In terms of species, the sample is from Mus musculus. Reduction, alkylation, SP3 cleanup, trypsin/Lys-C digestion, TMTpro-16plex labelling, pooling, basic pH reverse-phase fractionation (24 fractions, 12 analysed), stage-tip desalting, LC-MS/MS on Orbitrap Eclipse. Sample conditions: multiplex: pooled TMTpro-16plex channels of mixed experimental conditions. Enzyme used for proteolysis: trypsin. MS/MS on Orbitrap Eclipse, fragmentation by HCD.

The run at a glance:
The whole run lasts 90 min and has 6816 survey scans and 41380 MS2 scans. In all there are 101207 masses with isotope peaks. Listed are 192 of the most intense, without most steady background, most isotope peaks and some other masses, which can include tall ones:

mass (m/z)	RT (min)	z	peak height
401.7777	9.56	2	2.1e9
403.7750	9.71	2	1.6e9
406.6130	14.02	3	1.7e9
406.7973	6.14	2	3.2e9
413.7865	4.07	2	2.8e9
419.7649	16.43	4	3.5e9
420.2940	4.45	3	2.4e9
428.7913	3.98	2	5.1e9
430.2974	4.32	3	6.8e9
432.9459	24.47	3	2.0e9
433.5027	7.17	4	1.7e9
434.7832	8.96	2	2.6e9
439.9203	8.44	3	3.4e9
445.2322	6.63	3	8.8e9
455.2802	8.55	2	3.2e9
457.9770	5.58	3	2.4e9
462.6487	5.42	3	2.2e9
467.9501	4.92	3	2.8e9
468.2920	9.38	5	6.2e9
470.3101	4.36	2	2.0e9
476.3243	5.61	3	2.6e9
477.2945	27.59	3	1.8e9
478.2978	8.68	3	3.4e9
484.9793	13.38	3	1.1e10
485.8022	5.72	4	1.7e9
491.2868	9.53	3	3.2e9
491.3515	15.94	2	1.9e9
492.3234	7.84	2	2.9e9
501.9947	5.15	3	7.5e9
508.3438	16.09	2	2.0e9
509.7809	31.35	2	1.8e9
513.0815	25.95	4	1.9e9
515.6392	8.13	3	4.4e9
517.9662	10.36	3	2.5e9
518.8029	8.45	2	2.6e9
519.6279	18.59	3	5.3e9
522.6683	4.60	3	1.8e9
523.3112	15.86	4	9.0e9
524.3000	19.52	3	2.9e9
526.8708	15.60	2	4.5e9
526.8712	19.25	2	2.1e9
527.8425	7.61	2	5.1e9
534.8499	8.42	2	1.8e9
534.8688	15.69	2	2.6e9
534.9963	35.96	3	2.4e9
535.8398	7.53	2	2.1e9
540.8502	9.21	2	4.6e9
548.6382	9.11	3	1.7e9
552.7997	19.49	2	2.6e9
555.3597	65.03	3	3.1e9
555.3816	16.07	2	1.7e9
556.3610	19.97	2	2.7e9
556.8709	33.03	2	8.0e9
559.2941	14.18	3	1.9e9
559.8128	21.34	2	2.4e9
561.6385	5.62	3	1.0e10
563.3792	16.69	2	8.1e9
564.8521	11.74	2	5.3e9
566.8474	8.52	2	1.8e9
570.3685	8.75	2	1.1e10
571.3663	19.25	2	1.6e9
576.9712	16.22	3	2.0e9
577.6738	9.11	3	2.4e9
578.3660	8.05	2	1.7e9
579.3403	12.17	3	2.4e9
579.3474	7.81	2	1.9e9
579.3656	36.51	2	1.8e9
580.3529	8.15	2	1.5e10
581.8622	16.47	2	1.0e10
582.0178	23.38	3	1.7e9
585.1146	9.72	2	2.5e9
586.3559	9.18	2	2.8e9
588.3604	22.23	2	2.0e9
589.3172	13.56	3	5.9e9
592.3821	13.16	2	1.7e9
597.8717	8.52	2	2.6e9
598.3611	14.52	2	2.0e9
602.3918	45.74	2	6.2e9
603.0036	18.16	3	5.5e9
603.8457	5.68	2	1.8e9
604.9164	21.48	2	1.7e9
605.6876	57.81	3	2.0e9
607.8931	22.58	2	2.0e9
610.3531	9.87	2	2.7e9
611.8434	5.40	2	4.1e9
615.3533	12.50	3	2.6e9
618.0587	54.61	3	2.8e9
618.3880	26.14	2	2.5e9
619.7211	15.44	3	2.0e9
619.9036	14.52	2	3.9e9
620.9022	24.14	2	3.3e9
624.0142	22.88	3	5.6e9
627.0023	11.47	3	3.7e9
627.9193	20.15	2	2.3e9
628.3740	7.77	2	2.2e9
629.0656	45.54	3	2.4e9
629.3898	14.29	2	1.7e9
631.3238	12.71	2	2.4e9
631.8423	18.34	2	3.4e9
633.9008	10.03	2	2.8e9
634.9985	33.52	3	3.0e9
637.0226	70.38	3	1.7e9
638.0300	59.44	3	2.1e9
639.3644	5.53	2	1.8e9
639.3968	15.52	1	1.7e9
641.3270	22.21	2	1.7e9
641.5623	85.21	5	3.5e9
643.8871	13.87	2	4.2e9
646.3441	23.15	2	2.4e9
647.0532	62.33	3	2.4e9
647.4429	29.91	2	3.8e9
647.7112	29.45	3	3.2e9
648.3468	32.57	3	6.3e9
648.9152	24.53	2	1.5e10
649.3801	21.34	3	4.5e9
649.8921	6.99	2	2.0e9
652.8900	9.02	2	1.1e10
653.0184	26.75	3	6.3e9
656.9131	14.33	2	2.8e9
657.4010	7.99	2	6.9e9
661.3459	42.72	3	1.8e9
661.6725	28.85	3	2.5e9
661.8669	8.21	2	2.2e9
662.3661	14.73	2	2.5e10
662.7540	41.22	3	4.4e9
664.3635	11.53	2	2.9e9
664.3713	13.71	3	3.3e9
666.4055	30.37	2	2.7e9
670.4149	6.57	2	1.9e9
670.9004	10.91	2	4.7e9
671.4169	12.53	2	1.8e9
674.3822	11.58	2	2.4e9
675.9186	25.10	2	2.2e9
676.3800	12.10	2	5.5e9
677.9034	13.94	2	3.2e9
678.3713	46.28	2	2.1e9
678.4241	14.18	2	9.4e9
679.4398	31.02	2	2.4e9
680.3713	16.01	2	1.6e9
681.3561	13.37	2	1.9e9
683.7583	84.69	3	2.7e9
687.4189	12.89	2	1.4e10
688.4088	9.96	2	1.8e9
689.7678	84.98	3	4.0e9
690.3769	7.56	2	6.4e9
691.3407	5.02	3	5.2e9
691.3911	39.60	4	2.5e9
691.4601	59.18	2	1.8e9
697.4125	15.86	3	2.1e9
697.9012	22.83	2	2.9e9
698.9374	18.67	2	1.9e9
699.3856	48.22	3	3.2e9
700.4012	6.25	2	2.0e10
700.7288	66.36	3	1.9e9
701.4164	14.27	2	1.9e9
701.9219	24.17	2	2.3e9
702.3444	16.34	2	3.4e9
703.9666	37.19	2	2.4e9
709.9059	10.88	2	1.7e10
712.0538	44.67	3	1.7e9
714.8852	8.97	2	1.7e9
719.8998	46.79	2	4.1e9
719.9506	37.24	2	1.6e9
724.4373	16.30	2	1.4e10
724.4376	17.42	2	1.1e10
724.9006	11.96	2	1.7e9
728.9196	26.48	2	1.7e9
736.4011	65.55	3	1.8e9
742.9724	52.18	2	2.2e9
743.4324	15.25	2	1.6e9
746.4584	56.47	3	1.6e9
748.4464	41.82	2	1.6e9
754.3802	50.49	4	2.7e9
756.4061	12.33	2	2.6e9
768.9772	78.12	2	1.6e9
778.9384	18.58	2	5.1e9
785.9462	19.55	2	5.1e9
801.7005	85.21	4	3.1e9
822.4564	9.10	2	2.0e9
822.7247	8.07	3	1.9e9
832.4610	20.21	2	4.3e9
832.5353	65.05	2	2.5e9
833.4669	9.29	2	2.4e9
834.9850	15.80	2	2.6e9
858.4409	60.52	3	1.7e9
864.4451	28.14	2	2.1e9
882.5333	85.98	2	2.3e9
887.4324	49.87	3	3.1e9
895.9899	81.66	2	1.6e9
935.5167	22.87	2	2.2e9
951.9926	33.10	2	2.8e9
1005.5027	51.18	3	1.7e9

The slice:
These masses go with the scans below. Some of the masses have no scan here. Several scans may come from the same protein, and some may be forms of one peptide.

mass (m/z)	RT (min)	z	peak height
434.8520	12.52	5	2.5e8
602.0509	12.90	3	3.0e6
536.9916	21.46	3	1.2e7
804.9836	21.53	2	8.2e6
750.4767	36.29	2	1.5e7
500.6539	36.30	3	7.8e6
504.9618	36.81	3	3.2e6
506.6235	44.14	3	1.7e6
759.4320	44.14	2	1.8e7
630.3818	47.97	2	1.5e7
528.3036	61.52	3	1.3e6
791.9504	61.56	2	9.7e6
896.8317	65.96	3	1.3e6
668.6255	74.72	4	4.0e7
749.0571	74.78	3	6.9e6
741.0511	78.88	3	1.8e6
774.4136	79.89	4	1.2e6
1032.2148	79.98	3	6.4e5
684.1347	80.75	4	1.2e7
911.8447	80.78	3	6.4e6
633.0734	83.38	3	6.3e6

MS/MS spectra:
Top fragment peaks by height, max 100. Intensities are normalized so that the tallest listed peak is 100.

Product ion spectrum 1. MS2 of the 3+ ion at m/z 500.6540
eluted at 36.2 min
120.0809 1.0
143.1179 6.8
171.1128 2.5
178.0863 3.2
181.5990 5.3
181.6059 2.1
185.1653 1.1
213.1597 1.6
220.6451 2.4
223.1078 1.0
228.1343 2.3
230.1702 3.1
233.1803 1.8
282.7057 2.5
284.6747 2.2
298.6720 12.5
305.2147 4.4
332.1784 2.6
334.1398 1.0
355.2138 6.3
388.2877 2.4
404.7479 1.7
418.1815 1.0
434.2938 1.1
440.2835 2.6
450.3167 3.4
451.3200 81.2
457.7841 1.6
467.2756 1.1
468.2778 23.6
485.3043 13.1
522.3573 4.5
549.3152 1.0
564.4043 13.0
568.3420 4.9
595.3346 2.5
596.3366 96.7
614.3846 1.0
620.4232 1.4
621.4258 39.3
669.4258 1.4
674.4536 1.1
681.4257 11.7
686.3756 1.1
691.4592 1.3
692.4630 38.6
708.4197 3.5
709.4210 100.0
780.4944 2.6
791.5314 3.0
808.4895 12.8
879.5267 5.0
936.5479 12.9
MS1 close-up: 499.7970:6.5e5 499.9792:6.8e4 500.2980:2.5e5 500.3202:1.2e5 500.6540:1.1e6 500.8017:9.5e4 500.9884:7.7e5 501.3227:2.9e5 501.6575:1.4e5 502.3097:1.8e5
Shortlist:
- (+304.21)-YQLVAGIK(+304.21) [near certain, 99%]
Peak annotations: 143.1179 internal VA-CO, 171.1128 internal VA, 185.1653 internal LV-CO, 213.1597 internal LV, 228.1343 internal VAG, 282.7057 y2^2, 305.2147 tag ion, 434.2938 y1-NH3, 440.2835 a1, 451.3200 y1, 468.2778 b1, 564.4043 y2, 568.3420 a2, 596.3366 b2, 621.4258 y3, 674.4536 y4-H2O, 681.4257 a3, 692.4630 y4, 709.4210 b3, 780.4944 a4, 791.5314 y5, 808.4895 b4, 879.5267 b5, 936.5479 b6

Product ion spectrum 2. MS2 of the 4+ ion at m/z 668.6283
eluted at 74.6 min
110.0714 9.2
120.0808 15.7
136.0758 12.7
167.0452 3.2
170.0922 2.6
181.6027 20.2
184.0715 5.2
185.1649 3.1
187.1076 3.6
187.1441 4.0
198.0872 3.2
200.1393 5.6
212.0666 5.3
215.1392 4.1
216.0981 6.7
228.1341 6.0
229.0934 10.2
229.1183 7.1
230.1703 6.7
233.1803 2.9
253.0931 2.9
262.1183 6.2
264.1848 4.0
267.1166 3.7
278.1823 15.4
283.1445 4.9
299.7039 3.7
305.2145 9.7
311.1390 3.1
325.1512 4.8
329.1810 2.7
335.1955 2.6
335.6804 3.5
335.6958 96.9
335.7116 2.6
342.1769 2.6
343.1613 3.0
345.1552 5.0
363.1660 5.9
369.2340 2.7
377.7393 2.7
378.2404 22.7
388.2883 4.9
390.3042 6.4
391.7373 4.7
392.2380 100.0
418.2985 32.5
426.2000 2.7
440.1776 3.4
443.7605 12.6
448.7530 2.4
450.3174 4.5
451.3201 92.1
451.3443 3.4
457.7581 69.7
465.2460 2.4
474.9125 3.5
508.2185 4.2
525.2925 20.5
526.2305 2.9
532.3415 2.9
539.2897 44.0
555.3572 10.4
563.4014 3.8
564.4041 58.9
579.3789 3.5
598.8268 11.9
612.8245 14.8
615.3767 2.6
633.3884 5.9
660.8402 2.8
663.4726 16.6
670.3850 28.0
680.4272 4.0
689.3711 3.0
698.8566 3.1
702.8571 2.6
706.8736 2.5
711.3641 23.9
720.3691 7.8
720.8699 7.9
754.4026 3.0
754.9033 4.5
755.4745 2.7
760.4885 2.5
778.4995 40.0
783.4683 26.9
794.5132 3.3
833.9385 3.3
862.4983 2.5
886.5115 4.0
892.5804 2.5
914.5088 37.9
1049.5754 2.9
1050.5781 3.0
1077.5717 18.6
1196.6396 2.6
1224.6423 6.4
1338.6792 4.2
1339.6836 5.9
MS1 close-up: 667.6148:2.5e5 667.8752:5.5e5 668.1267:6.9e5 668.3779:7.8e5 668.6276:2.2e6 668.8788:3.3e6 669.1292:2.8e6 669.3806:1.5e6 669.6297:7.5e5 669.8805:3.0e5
Shortlist:
- (+304.21)-LHDLMYFNTLNNIDVIK(+304.21) [near certain, 99%]
Peak annotations: 110.0714 immonium H, 120.0808 immonium F, 136.0758 immonium Y, 187.1441 internal TL-CO, 198.0872 internal NT-H2O, 200.1393 internal LN-CO, 215.1392 internal TL, 216.0981 internal NT, 228.1341 internal LN, 229.0934 internal NN, 229.1183 internal DL, 253.0931 internal HD, 262.1183 internal FN, 278.1823 b2^2, 283.1445 internal YF-CO, 305.2145 tag ion, 311.1390 internal YF, 329.1810 internal NTL, 335.6958 b3^2, 342.1769 internal LNN, 343.1613 internal NID, 345.1552 internal FNT-H2O, 363.1660 internal FNT, 390.3042 a1, 392.2380 b4^2, 418.2985 b1, 448.7530 b5-H2O^2, 451.3201 y1, 457.7581 b5^2, 526.2305 internal YFNT, 539.2897 b6^2, 555.3572 b2, 564.4041 y2, 612.8245 b7^2, 660.8402 b8-H2O^2, 663.4726 y3, 670.3850 b3, 711.3641 b9-H2O^2, 720.3691 b9^2, 720.8699 b9^2+i, 755.4745 a4, 760.4885 y4-H2O, 778.4995 y4, 783.4683 b4, 833.9385 b11^2, 886.5115 a5, 914.5088 b5, 1049.5754 a6, 1050.5781 a6+i, 1077.5717 b6, 1196.6396 a7, 1224.6423 b7, 1338.6792 b8, 1339.6836 b8+i

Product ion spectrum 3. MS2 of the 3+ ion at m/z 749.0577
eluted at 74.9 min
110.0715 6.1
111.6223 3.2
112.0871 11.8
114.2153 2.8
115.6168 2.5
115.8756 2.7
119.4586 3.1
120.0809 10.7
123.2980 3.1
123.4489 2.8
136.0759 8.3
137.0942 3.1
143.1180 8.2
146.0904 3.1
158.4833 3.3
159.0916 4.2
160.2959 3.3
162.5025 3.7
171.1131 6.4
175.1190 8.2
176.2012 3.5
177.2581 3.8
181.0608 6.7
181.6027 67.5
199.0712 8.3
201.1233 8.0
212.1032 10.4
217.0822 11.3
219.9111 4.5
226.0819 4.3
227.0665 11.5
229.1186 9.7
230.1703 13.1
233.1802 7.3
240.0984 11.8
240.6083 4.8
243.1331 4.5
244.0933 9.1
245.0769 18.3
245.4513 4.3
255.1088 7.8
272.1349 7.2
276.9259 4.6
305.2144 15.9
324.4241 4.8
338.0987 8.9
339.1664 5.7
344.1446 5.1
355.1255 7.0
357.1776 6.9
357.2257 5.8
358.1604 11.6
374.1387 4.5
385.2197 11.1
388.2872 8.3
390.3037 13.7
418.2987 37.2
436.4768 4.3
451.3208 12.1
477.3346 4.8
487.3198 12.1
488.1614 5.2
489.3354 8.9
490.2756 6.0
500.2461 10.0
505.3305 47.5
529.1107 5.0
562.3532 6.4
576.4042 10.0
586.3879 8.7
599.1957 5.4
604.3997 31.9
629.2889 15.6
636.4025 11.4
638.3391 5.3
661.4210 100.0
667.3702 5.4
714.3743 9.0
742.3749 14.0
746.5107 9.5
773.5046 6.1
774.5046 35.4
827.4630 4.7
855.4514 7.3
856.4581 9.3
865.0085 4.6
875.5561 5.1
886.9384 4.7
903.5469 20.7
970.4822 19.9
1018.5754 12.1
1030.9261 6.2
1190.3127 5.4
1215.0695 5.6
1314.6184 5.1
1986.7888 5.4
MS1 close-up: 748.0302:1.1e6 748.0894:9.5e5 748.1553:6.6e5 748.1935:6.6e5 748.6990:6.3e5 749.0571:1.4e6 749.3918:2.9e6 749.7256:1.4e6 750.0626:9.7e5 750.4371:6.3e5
Shortlist:
- (+304.21)-LSVGLEDEQDLLEDLD(-18.01)R [very likely, 90%]
Peak annotations: 112.0871 immonium R-NH3, 143.1180 internal GL-CO, 171.1131 internal GL, 175.1190 y1, 201.1233 internal DL-CO, 217.0822 internal ED-CO, 227.0665 internal ED-H2O, 229.1186 internal DL, 243.1331 internal LE, 244.0933 internal QD, 245.0769 internal ED, 255.1088 y2-NH3, 272.1349 y2, 305.2144 tag ion, 357.1776 internal QDL, 358.1604 internal LED, 385.2197 y3, 390.3037 a1, 418.2987 b1, 477.3346 a2, 487.3198 b2-H2O, 488.1614 internal DEQD, 500.2461 y4, 505.3305 b2, 576.4042 a3, 586.3879 b3-H2O, 604.3997 b3, 629.2889 y5, 661.4210 b4, 742.3749 y6, 746.5107 a5, 774.5046 b5, 855.4514 y7, 875.5561 a6, 903.5469 b6, 970.4822 y8, 1018.5754 b7

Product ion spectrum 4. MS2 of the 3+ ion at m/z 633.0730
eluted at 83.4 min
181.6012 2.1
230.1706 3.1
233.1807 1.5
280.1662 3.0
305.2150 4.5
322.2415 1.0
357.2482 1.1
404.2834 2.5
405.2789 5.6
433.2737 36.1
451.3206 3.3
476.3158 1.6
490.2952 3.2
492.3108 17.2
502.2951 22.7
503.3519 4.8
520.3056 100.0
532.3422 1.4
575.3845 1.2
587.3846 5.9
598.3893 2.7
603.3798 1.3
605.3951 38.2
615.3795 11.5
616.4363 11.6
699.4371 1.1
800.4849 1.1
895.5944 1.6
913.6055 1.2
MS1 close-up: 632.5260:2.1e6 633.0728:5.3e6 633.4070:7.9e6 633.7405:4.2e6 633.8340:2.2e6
Shortlist:
- (+304.21)-VVLPISLATTFK(+304.21) [very likely, 90%]
Peak annotations: 305.2150 tag ion, 404.2834 b1, 451.3206 y1, 503.3519 b2, 598.3893 y2, 616.4363 b3, 699.4371 y3, 800.4849 y4, 895.5944 b6-H2O, 913.6055 b6

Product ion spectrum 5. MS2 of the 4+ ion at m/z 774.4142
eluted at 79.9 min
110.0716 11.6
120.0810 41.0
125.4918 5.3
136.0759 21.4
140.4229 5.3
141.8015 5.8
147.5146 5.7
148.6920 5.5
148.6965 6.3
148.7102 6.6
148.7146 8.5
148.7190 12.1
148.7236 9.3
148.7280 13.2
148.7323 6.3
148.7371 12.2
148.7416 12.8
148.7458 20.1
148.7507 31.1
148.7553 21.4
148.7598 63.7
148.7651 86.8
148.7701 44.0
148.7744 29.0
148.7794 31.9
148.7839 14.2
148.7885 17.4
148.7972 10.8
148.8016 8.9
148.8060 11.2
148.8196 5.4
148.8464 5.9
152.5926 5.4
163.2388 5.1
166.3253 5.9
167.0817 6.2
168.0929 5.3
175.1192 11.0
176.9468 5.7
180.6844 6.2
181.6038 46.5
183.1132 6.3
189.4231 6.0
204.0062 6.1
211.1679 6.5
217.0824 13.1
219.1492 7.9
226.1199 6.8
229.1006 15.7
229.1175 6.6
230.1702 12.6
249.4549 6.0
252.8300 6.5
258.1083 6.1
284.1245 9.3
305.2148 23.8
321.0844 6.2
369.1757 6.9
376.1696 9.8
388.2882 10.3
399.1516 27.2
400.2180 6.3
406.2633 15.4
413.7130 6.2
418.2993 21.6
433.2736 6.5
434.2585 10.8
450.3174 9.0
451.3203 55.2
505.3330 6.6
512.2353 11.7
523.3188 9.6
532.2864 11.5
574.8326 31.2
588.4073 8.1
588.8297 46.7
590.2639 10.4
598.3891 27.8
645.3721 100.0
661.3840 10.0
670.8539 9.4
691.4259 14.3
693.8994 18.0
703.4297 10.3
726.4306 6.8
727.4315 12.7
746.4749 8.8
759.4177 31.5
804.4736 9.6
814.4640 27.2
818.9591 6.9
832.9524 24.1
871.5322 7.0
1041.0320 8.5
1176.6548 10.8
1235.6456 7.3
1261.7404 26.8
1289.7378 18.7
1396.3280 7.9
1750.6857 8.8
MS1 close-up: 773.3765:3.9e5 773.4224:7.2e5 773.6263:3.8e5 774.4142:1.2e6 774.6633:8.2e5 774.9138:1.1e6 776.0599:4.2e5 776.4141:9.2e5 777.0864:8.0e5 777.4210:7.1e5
Shortlist:
- (+304.21)-RFPTC(+57.02)PLIPMFVDSDTVSEFK(+304.21) [near certain, 99%]
Peak annotations: 120.0810 immonium F, 305.2148 tag ion, 376.1696 internal PMF, 451.3203 y1, 532.2864 b6^2, 588.8297 b7^2, 590.2639 internal PMFVD, 598.3891 y2, 645.3721 b8^2, 693.8994 b9^2, 727.4315 y3, 759.4177 b10^2, 814.4640 y4, 832.9524 b11^2, 1041.0320 b15^2, 1176.6548 b7, 1261.7404 a8, 1289.7378 b8

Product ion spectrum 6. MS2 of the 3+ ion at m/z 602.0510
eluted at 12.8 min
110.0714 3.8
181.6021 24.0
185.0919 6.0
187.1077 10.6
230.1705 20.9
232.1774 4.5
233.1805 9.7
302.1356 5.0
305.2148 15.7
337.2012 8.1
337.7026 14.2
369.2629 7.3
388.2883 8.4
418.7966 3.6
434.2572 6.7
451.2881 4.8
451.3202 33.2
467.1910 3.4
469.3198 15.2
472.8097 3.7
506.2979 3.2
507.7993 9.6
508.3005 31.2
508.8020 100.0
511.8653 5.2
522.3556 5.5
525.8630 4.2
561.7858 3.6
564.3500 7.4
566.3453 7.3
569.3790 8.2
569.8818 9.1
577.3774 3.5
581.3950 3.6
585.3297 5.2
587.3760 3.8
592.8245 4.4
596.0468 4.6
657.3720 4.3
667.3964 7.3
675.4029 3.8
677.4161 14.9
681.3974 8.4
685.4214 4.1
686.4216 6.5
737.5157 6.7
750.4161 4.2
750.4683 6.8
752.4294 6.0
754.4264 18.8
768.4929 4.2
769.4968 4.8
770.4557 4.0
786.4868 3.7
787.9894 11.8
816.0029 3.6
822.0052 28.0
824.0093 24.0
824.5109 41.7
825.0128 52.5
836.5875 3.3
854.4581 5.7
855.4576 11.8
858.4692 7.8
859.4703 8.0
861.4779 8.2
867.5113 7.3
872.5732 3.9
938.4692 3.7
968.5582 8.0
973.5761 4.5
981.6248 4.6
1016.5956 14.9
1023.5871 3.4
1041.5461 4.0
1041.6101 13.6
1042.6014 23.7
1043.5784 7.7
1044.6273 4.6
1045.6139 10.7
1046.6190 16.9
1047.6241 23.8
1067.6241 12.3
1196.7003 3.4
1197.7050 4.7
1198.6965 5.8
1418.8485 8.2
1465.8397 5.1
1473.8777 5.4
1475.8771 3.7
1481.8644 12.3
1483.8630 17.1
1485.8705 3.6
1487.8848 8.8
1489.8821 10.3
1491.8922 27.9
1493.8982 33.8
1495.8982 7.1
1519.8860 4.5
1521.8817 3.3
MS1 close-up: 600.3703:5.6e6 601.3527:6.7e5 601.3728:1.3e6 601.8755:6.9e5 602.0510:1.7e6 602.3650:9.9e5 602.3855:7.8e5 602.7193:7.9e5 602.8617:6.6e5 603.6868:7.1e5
Shortlist:
- (+304.21)-K(+304.21)VTLSTDK(+304.21) [near certain, 99%]
Peak annotations: 305.2148 tag ion, 369.2629 b1^2, 418.7966 b2^2, 434.2572 y5^2, 451.3202 y1, 469.3198 b3^2, 525.8630 b4^2, 566.3453 y2, 569.3790 b5^2, 569.8818 b5^2+i, 596.0468 precursor-H2O^3, 667.3964 y3, 677.4161 b7^2, 737.5157 b1, 754.4264 y4, 836.5875 b2, 867.5113 y5, 968.5582 y6, 1067.6241 y7

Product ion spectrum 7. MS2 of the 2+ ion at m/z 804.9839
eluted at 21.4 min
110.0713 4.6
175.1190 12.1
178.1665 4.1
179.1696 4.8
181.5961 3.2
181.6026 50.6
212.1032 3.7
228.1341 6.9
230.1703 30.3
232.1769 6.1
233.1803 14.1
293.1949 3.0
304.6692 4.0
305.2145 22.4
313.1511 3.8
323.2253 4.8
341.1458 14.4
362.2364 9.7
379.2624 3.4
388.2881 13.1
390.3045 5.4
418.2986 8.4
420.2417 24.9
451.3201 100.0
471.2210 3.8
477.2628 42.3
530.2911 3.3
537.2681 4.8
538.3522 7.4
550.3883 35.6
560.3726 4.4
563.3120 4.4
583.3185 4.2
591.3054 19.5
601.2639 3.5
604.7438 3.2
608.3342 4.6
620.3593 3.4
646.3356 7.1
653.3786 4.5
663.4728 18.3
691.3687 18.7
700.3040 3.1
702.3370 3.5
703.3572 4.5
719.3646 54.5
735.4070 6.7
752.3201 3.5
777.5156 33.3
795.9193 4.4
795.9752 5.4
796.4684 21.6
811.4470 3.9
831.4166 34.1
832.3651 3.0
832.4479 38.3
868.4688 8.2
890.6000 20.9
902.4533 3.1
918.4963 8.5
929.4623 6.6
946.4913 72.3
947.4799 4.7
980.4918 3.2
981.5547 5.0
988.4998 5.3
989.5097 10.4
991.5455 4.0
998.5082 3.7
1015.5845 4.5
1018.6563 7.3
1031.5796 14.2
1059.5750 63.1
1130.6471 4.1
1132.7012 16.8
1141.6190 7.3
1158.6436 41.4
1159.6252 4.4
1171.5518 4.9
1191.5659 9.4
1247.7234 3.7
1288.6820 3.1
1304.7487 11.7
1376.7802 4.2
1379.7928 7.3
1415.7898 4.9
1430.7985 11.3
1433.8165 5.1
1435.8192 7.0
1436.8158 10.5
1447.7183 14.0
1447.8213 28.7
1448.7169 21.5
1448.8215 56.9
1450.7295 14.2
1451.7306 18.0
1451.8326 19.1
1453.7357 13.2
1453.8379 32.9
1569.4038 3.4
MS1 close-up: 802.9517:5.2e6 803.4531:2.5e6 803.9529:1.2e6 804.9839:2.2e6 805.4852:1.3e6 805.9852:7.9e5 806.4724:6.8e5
Shortlist:
- (+304.21)-GDNQLNLVK(+304.21) [near certain, 99%]
Peak annotations: 228.1341 internal LN, 305.2145 tag ion, 362.2364 b1, 451.3201 y1, 471.2210 internal DNQL, 477.2628 b2, 550.3883 y2, 563.3120 a3, 591.3054 b3, 663.4728 y3, 691.3687 a4, 702.3370 b4-NH3, 719.3646 b4, 777.5156 y4, 795.9752 precursor-H2O^2, 796.4684 precursor-NH3^2, 832.4479 b5, 890.6000 y5, 918.4963 a6, 929.4623 b6-NH3, 946.4913 b6, 1018.6563 y6, 1031.5796 a7, 1059.5750 b7, 1130.6471 a8, 1132.7012 y7, 1141.6190 b8-NH3, 1158.6436 b8, 1247.7234 y8

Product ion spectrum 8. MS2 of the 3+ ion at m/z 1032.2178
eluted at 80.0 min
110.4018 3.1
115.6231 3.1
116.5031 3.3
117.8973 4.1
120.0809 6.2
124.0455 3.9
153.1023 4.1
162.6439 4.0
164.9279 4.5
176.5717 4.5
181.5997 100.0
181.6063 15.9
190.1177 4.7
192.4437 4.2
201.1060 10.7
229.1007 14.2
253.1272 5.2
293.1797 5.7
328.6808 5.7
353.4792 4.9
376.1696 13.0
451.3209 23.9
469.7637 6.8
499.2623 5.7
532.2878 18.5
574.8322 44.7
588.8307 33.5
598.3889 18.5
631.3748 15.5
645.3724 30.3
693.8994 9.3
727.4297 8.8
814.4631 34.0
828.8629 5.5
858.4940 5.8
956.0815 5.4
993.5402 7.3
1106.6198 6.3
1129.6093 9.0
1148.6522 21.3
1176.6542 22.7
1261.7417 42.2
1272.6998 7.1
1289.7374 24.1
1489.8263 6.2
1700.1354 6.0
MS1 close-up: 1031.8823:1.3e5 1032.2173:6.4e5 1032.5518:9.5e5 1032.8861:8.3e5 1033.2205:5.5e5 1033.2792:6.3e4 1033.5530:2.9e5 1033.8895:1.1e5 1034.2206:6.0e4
Same neutral mass as scan 5, at another charge and at about the same time. Recurring here: that scan's b7^2, b8, b8^2, b9^2, y1, y2, y3 and y4.
Shortlist:
- (+304.21)-RFPTC(+57.02)PLIPMFVDSDTVSEFK(+304.21) [very likely, 90%]
Peak annotations: 120.0809 immonium F, 376.1696 internal PMF, 451.3209 y1, 532.2878 b6^2, 588.8307 b7^2, 598.3889 y2, 645.3724 b8^2, 693.8994 b9^2, 727.4297 y3, 814.4631 y4, 1129.6093 y7, 1148.6522 a7, 1176.6542 b7, 1261.7417 a8, 1272.6998 b8-NH3, 1289.7374 b8

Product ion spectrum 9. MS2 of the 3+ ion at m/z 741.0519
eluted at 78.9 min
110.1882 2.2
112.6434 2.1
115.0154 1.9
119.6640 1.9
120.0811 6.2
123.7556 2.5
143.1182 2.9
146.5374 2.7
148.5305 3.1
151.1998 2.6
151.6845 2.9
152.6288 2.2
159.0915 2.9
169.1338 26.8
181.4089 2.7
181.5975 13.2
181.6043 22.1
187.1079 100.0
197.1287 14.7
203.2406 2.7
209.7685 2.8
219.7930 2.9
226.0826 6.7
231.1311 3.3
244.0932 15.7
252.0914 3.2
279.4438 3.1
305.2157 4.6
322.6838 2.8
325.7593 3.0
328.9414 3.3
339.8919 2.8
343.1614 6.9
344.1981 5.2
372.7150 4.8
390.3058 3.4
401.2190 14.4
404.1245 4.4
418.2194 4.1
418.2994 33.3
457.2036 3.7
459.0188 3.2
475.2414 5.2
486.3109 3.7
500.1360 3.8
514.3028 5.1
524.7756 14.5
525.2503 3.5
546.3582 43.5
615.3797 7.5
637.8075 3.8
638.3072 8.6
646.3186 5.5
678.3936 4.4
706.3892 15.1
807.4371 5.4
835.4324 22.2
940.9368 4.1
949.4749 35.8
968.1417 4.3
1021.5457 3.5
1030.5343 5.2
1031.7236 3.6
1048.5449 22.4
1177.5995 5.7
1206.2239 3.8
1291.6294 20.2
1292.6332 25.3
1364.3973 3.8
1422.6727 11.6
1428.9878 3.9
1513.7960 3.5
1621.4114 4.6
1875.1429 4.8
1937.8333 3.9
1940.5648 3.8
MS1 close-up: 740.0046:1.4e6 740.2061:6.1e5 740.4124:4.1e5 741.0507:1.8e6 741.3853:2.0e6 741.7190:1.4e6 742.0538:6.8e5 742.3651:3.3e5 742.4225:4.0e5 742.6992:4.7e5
Shortlist:
- (+304.21)-LQC(+57.02)ENVQDMPVFGIVPA [near certain, 99%]
Peak annotations: 120.0811 immonium F, 169.1338 internal PV-CO, 187.1079 y2, 197.1287 internal PV, 226.0826 internal EN-H2O, 244.0932 internal EN, 305.2157 tag ion, 343.1614 internal ENV, 344.1981 internal PVF, 390.3058 a1, 401.2190 internal PVFG, 404.1245 internal C(+57.02)EN, 418.2994 b1, 457.2036 internal NVQD, 475.2414 internal MPVF, 514.3028 internal PVFGI, 546.3582 b2, 678.3936 a3, 706.3892 b3, 807.4371 a4, 835.4324 b4, 949.4749 b5, 1030.5343 b6-H2O, 1048.5449 b6, 1291.6294 b8, 1292.6332 b8+i, 1422.6727 b9

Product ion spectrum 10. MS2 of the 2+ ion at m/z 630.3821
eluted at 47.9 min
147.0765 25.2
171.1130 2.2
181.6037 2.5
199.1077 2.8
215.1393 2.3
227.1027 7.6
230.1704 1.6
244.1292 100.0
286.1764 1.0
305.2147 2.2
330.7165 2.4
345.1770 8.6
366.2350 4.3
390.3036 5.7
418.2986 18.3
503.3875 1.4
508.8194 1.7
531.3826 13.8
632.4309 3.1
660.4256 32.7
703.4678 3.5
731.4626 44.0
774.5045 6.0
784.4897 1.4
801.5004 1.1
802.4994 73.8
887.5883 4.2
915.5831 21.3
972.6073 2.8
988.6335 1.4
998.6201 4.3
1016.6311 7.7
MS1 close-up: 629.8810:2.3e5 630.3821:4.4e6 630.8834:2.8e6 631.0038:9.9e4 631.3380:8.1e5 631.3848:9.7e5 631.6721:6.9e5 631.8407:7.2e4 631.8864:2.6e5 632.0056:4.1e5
Shortlist:
- (+304.21)-LLEAAITPQ [near certain, 99%]
Peak annotations: 147.0765 y1, 171.1130 internal TP-CO, 199.1077 internal TP, 215.1393 internal IT, 227.1027 y2-NH3, 244.1292 y2, 286.1764 internal AIT, 305.2147 tag ion, 345.1770 y3, 390.3036 a1, 418.2986 b1, 503.3875 a2, 531.3826 b2, 632.4309 a3, 660.4256 b3, 703.4678 a4, 731.4626 b4, 774.5045 a5, 784.4897 b5-H2O, 802.4994 b5, 887.5883 a6, 915.5831 b6, 988.6335 a7, 998.6201 b7-H2O, 1016.6311 b7

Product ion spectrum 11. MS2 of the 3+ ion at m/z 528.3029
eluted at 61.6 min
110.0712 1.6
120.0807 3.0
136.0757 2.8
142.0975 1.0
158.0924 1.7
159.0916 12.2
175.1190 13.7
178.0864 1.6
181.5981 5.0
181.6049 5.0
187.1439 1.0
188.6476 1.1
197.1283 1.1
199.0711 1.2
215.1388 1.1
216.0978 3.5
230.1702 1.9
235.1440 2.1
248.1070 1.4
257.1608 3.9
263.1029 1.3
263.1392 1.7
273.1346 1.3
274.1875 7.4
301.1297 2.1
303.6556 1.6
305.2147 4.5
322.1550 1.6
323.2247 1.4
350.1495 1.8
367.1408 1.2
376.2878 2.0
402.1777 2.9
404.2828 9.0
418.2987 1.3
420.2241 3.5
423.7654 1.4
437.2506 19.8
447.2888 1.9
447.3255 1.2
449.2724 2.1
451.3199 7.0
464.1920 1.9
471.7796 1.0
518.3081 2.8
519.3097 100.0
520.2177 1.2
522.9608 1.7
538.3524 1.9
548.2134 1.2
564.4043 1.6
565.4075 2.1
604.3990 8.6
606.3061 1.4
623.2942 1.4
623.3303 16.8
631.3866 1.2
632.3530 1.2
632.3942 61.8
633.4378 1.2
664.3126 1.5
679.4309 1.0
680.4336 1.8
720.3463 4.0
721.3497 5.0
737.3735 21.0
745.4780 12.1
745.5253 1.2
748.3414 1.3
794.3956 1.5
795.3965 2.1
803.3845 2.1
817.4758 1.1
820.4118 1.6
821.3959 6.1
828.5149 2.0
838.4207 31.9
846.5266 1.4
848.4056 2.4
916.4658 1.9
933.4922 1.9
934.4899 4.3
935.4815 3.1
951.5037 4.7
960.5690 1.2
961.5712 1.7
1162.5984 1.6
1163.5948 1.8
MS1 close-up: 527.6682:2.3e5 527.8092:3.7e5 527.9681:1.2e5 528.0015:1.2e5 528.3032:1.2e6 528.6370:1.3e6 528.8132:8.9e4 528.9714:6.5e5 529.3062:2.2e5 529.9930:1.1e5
Shortlist:
- (+304.21)-VDILTNWYVR [near certain, 99%]
Peak annotations: 136.0757 immonium Y, 158.0924 y1-NH3, 159.0916 immonium W, 175.1190 y1, 187.1439 internal LT-CO, 197.1283 internal LT-H2O, 215.1388 internal LT, 216.0978 internal TN, 235.1440 internal YV-CO, 257.1608 y2-NH3, 263.1392 internal YV, 273.1346 internal NW-CO, 274.1875 y2, 301.1297 internal NW, 303.6556 y4-NH3^2, 305.2147 tag ion, 322.1550 internal WY-CO, 350.1495 internal WY, 376.2878 a1, 402.1777 internal TNW, 404.2828 b1, 420.2241 y3-NH3, 437.2506 y3, 464.1920 internal NWY, 519.3097 b2, 604.3990 a3, 606.3061 y4-NH3, 623.3303 y4, 632.3942 b3, 720.3463 y5-NH3, 737.3735 y5, 745.4780 b4, 820.4118 y6-H2O, 821.3959 y6-NH3, 828.5149 b5-H2O, 838.4207 y6, 846.5266 b5, 933.4922 y7-H2O, 951.5037 y7, 960.5690 b6, 1162.5984 y9-NH3, 1163.5948 y9-NH3+i

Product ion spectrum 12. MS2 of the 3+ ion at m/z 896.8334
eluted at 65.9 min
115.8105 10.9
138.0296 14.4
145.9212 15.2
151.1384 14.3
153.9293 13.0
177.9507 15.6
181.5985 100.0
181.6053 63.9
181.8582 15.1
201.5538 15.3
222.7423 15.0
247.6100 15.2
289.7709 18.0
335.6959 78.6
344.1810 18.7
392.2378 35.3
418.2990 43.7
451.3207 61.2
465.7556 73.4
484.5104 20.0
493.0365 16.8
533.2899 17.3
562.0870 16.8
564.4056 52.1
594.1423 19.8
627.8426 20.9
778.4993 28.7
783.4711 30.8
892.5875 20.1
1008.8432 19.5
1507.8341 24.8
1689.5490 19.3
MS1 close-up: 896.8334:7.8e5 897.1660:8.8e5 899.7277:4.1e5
Shortlist:
- (+304.21)-LHDLM(+15.99)YFNTLNNIDVIK(+304.21) isolated at M+1 [very likely, 90%]
Peak annotations: 335.6959 b3^2, 392.2378 b4^2, 418.2990 b1, 451.3207 y1, 465.7556 b5^2, 564.4056 y2, 778.4993 y4, 783.4711 b4

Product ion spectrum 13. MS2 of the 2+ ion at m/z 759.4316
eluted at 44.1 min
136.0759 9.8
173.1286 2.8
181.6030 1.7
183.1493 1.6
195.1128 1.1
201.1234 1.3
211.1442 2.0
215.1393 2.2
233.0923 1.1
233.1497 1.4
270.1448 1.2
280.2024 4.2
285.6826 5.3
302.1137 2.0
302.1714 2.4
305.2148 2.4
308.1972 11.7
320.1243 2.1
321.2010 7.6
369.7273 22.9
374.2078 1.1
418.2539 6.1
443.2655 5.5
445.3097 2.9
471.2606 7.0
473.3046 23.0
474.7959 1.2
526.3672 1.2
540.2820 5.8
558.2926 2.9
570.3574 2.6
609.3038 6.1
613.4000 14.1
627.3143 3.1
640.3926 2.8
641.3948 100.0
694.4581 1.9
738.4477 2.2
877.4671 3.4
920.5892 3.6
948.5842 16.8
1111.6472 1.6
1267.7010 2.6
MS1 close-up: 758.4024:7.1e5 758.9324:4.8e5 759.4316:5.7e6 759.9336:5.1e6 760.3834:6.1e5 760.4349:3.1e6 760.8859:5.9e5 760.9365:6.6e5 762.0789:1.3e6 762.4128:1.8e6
Shortlist:
- (+304.21)-PAPAPPLYSSLT [near certain, 99%]
Peak annotations: 136.0759 immonium Y, 173.1286 internal SL-CO, 183.1493 internal PL-CO, 195.1128 internal PP, 201.1234 internal SL, 211.1442 internal PL, 215.1393 y2-H2O, 233.1497 y2, 302.1714 y3-H2O, 305.2148 tag ion, 308.1972 internal PPL, 374.2078 internal PLY, 445.3097 a2, 471.2606 internal PPLY, 473.3046 b2, 558.2926 internal PPLYS, 570.3574 b3, 613.4000 a4, 641.3948 b4, 738.4477 b5, 877.4671 y8, 920.5892 a7, 948.5842 b7, 1111.6472 b8, 1267.7010 b10-H2O

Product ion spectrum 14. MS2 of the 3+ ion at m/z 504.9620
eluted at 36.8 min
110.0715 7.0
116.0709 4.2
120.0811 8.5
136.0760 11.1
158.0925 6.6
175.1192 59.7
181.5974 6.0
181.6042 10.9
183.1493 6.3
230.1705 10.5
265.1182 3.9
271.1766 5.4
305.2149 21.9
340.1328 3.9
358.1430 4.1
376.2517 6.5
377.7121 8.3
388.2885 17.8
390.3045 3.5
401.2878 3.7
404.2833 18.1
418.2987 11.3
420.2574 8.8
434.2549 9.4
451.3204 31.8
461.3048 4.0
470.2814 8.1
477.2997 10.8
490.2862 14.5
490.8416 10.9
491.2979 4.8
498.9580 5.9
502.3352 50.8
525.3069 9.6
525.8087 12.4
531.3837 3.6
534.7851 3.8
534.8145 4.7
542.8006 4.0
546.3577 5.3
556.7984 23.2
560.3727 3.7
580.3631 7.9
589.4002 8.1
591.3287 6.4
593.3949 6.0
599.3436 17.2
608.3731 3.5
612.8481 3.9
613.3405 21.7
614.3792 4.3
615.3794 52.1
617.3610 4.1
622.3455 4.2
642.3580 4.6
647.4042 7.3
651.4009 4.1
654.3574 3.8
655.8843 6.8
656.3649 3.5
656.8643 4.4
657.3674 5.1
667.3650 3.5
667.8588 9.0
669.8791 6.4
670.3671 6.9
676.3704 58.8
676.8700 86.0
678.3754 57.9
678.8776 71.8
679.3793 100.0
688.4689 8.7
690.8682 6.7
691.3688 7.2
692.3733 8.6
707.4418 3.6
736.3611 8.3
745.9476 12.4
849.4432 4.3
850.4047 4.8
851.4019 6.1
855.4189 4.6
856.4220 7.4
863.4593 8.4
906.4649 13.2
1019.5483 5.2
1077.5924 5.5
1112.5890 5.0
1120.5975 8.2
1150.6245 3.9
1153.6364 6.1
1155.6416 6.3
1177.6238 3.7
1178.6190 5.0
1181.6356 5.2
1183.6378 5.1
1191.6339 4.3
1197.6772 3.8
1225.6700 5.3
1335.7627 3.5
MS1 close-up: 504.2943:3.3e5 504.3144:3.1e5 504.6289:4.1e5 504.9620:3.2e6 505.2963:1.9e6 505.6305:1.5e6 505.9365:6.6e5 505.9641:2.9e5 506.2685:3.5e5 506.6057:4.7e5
Shortlist:
- (+304.21)-ATLGINDTLIR and a sodium ion in place of a proton (+21.982 Da), position not fixed by the fragments [very likely, 90%]
Peak annotations: 158.0925 y1-NH3, 175.1192 y1, 271.1766 y2-NH3, 305.2149 tag ion, 376.2517 b1, 401.2878 y3, 477.2997 b2, 498.9580 precursor-H2O^3, 502.3352 y4, 647.4042 b4, 736.3611 y6-NH3, 849.4432 y7-NH3, 906.4649 y8-NH3, 1019.5483 y9-NH3, 1112.5890 b8, 1120.5975 y10-NH3, 1197.6772 a9, 1225.6700 b9

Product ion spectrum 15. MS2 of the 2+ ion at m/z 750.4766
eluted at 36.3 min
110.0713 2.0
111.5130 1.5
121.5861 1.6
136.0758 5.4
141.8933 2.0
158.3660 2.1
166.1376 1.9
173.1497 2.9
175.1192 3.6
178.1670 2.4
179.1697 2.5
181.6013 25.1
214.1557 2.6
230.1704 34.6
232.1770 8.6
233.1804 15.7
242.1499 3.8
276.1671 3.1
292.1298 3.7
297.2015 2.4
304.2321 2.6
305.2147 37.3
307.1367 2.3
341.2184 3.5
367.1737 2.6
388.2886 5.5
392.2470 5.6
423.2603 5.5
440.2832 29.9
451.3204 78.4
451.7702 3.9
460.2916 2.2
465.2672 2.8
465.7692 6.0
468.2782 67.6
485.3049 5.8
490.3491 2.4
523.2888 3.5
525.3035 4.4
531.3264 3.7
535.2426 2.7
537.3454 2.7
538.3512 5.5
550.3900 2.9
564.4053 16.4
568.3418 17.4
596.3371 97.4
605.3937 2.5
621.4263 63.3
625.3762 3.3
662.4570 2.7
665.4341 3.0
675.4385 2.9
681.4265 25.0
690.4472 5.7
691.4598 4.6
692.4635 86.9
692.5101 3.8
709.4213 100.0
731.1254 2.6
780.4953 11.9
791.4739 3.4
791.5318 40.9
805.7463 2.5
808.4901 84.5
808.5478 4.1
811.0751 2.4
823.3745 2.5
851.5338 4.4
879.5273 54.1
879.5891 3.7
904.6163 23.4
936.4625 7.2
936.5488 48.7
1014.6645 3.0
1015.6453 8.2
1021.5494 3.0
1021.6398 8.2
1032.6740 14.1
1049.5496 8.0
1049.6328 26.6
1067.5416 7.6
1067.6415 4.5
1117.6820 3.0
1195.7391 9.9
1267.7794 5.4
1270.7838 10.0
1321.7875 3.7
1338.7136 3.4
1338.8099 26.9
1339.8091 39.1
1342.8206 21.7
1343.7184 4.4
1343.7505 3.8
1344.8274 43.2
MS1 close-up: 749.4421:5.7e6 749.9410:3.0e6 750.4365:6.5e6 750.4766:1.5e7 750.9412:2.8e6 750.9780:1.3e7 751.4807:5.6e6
Same neutral mass as scan 1, in a different charge state and at about the same time. Shared peaks include that scan's b4, b5, b6, y1, y2, y3, y4 and y5.
Shortlist:
- (+304.21)-YQLVAGIK(+304.21) [near certain, 99%]
Peak annotations: 136.0758 immonium Y, 214.1557 internal QL-CO, 242.1499 internal QL, 305.2147 tag ion, 341.2184 internal QLV, 440.2832 a1, 451.3204 y1, 468.2782 b1, 564.4053 y2, 568.3418 a2, 596.3371 b2, 621.4263 y3, 675.4385 y4-NH3, 681.4265 a3, 692.4635 y4, 709.4213 b3, 780.4953 a4, 791.5318 y5, 808.4901 b4, 851.5338 a5, 879.5273 b5, 904.6163 y6, 936.5488 b6, 1015.6453 y7-NH3, 1021.6398 a7, 1032.6740 y7, 1049.6328 b7

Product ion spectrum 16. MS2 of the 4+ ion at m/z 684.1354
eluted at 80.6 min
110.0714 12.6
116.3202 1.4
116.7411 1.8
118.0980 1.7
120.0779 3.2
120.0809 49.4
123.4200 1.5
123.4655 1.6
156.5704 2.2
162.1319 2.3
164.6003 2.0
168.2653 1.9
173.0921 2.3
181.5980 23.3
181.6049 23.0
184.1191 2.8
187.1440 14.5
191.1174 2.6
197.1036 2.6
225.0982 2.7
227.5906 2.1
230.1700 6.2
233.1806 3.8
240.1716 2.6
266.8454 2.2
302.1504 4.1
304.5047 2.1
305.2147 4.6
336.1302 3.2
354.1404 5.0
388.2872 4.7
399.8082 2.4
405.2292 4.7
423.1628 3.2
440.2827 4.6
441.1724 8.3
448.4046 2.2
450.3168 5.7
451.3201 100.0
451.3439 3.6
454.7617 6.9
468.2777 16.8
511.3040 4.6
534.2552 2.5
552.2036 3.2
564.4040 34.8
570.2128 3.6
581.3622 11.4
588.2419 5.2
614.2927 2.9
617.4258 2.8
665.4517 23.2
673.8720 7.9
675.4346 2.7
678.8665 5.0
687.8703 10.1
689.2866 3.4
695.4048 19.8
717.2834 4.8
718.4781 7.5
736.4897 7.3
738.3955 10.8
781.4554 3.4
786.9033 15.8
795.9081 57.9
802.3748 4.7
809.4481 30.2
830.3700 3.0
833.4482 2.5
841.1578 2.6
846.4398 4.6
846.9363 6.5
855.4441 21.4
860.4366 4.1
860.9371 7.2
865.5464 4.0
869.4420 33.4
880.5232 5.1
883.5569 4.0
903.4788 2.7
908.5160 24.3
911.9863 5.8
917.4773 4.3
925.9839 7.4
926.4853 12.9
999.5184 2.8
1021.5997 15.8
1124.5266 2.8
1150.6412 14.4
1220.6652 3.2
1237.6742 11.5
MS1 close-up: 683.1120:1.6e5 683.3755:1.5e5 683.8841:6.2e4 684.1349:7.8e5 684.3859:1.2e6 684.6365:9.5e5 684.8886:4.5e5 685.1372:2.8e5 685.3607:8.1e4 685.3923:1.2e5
Shortlist:
- (+304.21)-YLNNVIESHTDFIFATIK(+304.21) [near certain, 99%]
Peak annotations: 110.0714 immonium H, 120.0809 immonium F, 173.0921 internal AT, 197.1036 internal SH-CO, 225.0982 internal SH, 305.2147 tag ion, 336.1302 internal ESH-H2O, 354.1404 internal ESH, 440.2827 a1, 441.1724 internal SHTD, 451.3201 y1, 468.2777 b1, 564.4040 y2, 581.3622 b2, 665.4517 y3, 678.8665 b9-H2O^2, 687.8703 b9^2, 695.4048 b3, 718.4781 y4-H2O, 736.4897 y4, 738.3955 b10^2, 781.4554 a4, 786.9033 b11-H2O^2, 795.9081 b11^2, 809.4481 b4, 860.4366 b12-H2O^2, 860.9371 b12-NH3^2, 865.5464 y5-H2O, 869.4420 b12^2, 880.5232 a5, 883.5569 y5, 908.5160 b5, 917.4773 b13-NH3^2, 925.9839 b13^2, 926.4853 b13^2+i, 999.5184 b14^2, 1021.5997 b6, 1150.6412 b7, 1237.6742 b8

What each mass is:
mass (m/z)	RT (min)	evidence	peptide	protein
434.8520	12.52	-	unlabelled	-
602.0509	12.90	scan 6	(+304.21)-K(+304.21)VTLSTDK(+304.21)	Iars1
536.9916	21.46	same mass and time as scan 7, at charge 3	(+304.21)-GDNQLNLVK(+304.21)	Iars1
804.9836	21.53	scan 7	(+304.21)-GDNQLNLVK(+304.21)	Iars1
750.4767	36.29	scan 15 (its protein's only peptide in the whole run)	(+304.21)-YQLVAGIK(+304.21)	Cst6 (rests on one peptide)
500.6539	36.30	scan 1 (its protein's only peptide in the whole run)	(+304.21)-YQLVAGIK(+304.21)	Cst6 (rests on one peptide)
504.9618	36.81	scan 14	(+304.21)-ATLGINDTLIR and a sodium ion in place of a proton (+21.982 Da), position not fixed by the fragments	Cth
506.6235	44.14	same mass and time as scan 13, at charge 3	(+304.21)-PAPAPPLYSSLT	Adam9
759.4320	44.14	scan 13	(+304.21)-PAPAPPLYSSLT	Adam9
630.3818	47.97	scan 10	(+304.21)-LLEAAITPQ	Cth
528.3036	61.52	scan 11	(+304.21)-VDILTNWYVR	Iars1
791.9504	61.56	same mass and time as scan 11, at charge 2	(+304.21)-VDILTNWYVR	Iars1
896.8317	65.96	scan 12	(+304.21)-LHDLM(+15.99)YFNTLNNIDVIK(+304.21) isolated at M+1	Pla2g4a
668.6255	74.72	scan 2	(+304.21)-LHDLMYFNTLNNIDVIK(+304.21)	Pla2g4a
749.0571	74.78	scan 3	(+304.21)-LSVGLEDEQDLLEDLD(-18.01)R	Cth
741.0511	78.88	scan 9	(+304.21)-LQC(+57.02)ENVQDMPVFGIVPA	Adam9
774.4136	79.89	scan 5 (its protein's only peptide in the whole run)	(+304.21)-RFPTC(+57.02)PLIPMFVDSDTVSEFK(+304.21)	Sec14l1 (rests on one peptide)
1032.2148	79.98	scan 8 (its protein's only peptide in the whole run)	(+304.21)-RFPTC(+57.02)PLIPMFVDSDTVSEFK(+304.21)	Sec14l1 (rests on one peptide)
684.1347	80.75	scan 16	(+304.21)-YLNNVIESHTDFIFATIK(+304.21)	Iars1
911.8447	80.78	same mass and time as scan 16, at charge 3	(+304.21)-YLNNVIESHTDFIFATIK(+304.21)	Iars1
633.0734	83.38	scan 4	(+304.21)-VVLPISLATTFK(+304.21)	Cth

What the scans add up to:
- Scans 3, 4, 10 and 14: 4 peptides of Cystathionine gamma-lyase (Cth, Q8VCN5). These scans cover residues 36-47, 141-149 and 364-391 of its 398 residues.
- Scans 6, 7, 11 and 16: 4 peptides of Isoleucine--tRNA ligase, cytoplasmic (Iars1, Q8BU30). These scans cover residues 727-736, 878-885, 1021-1038 and 1105-1113 of its 1262 residues.
- Scans 9 and 13: 2 peptides of Disintegrin and metalloproteinase domain-containing protein 9 (Adam9, Q61072). These scans cover residues 573-589 and 834-845 of its 845 residues.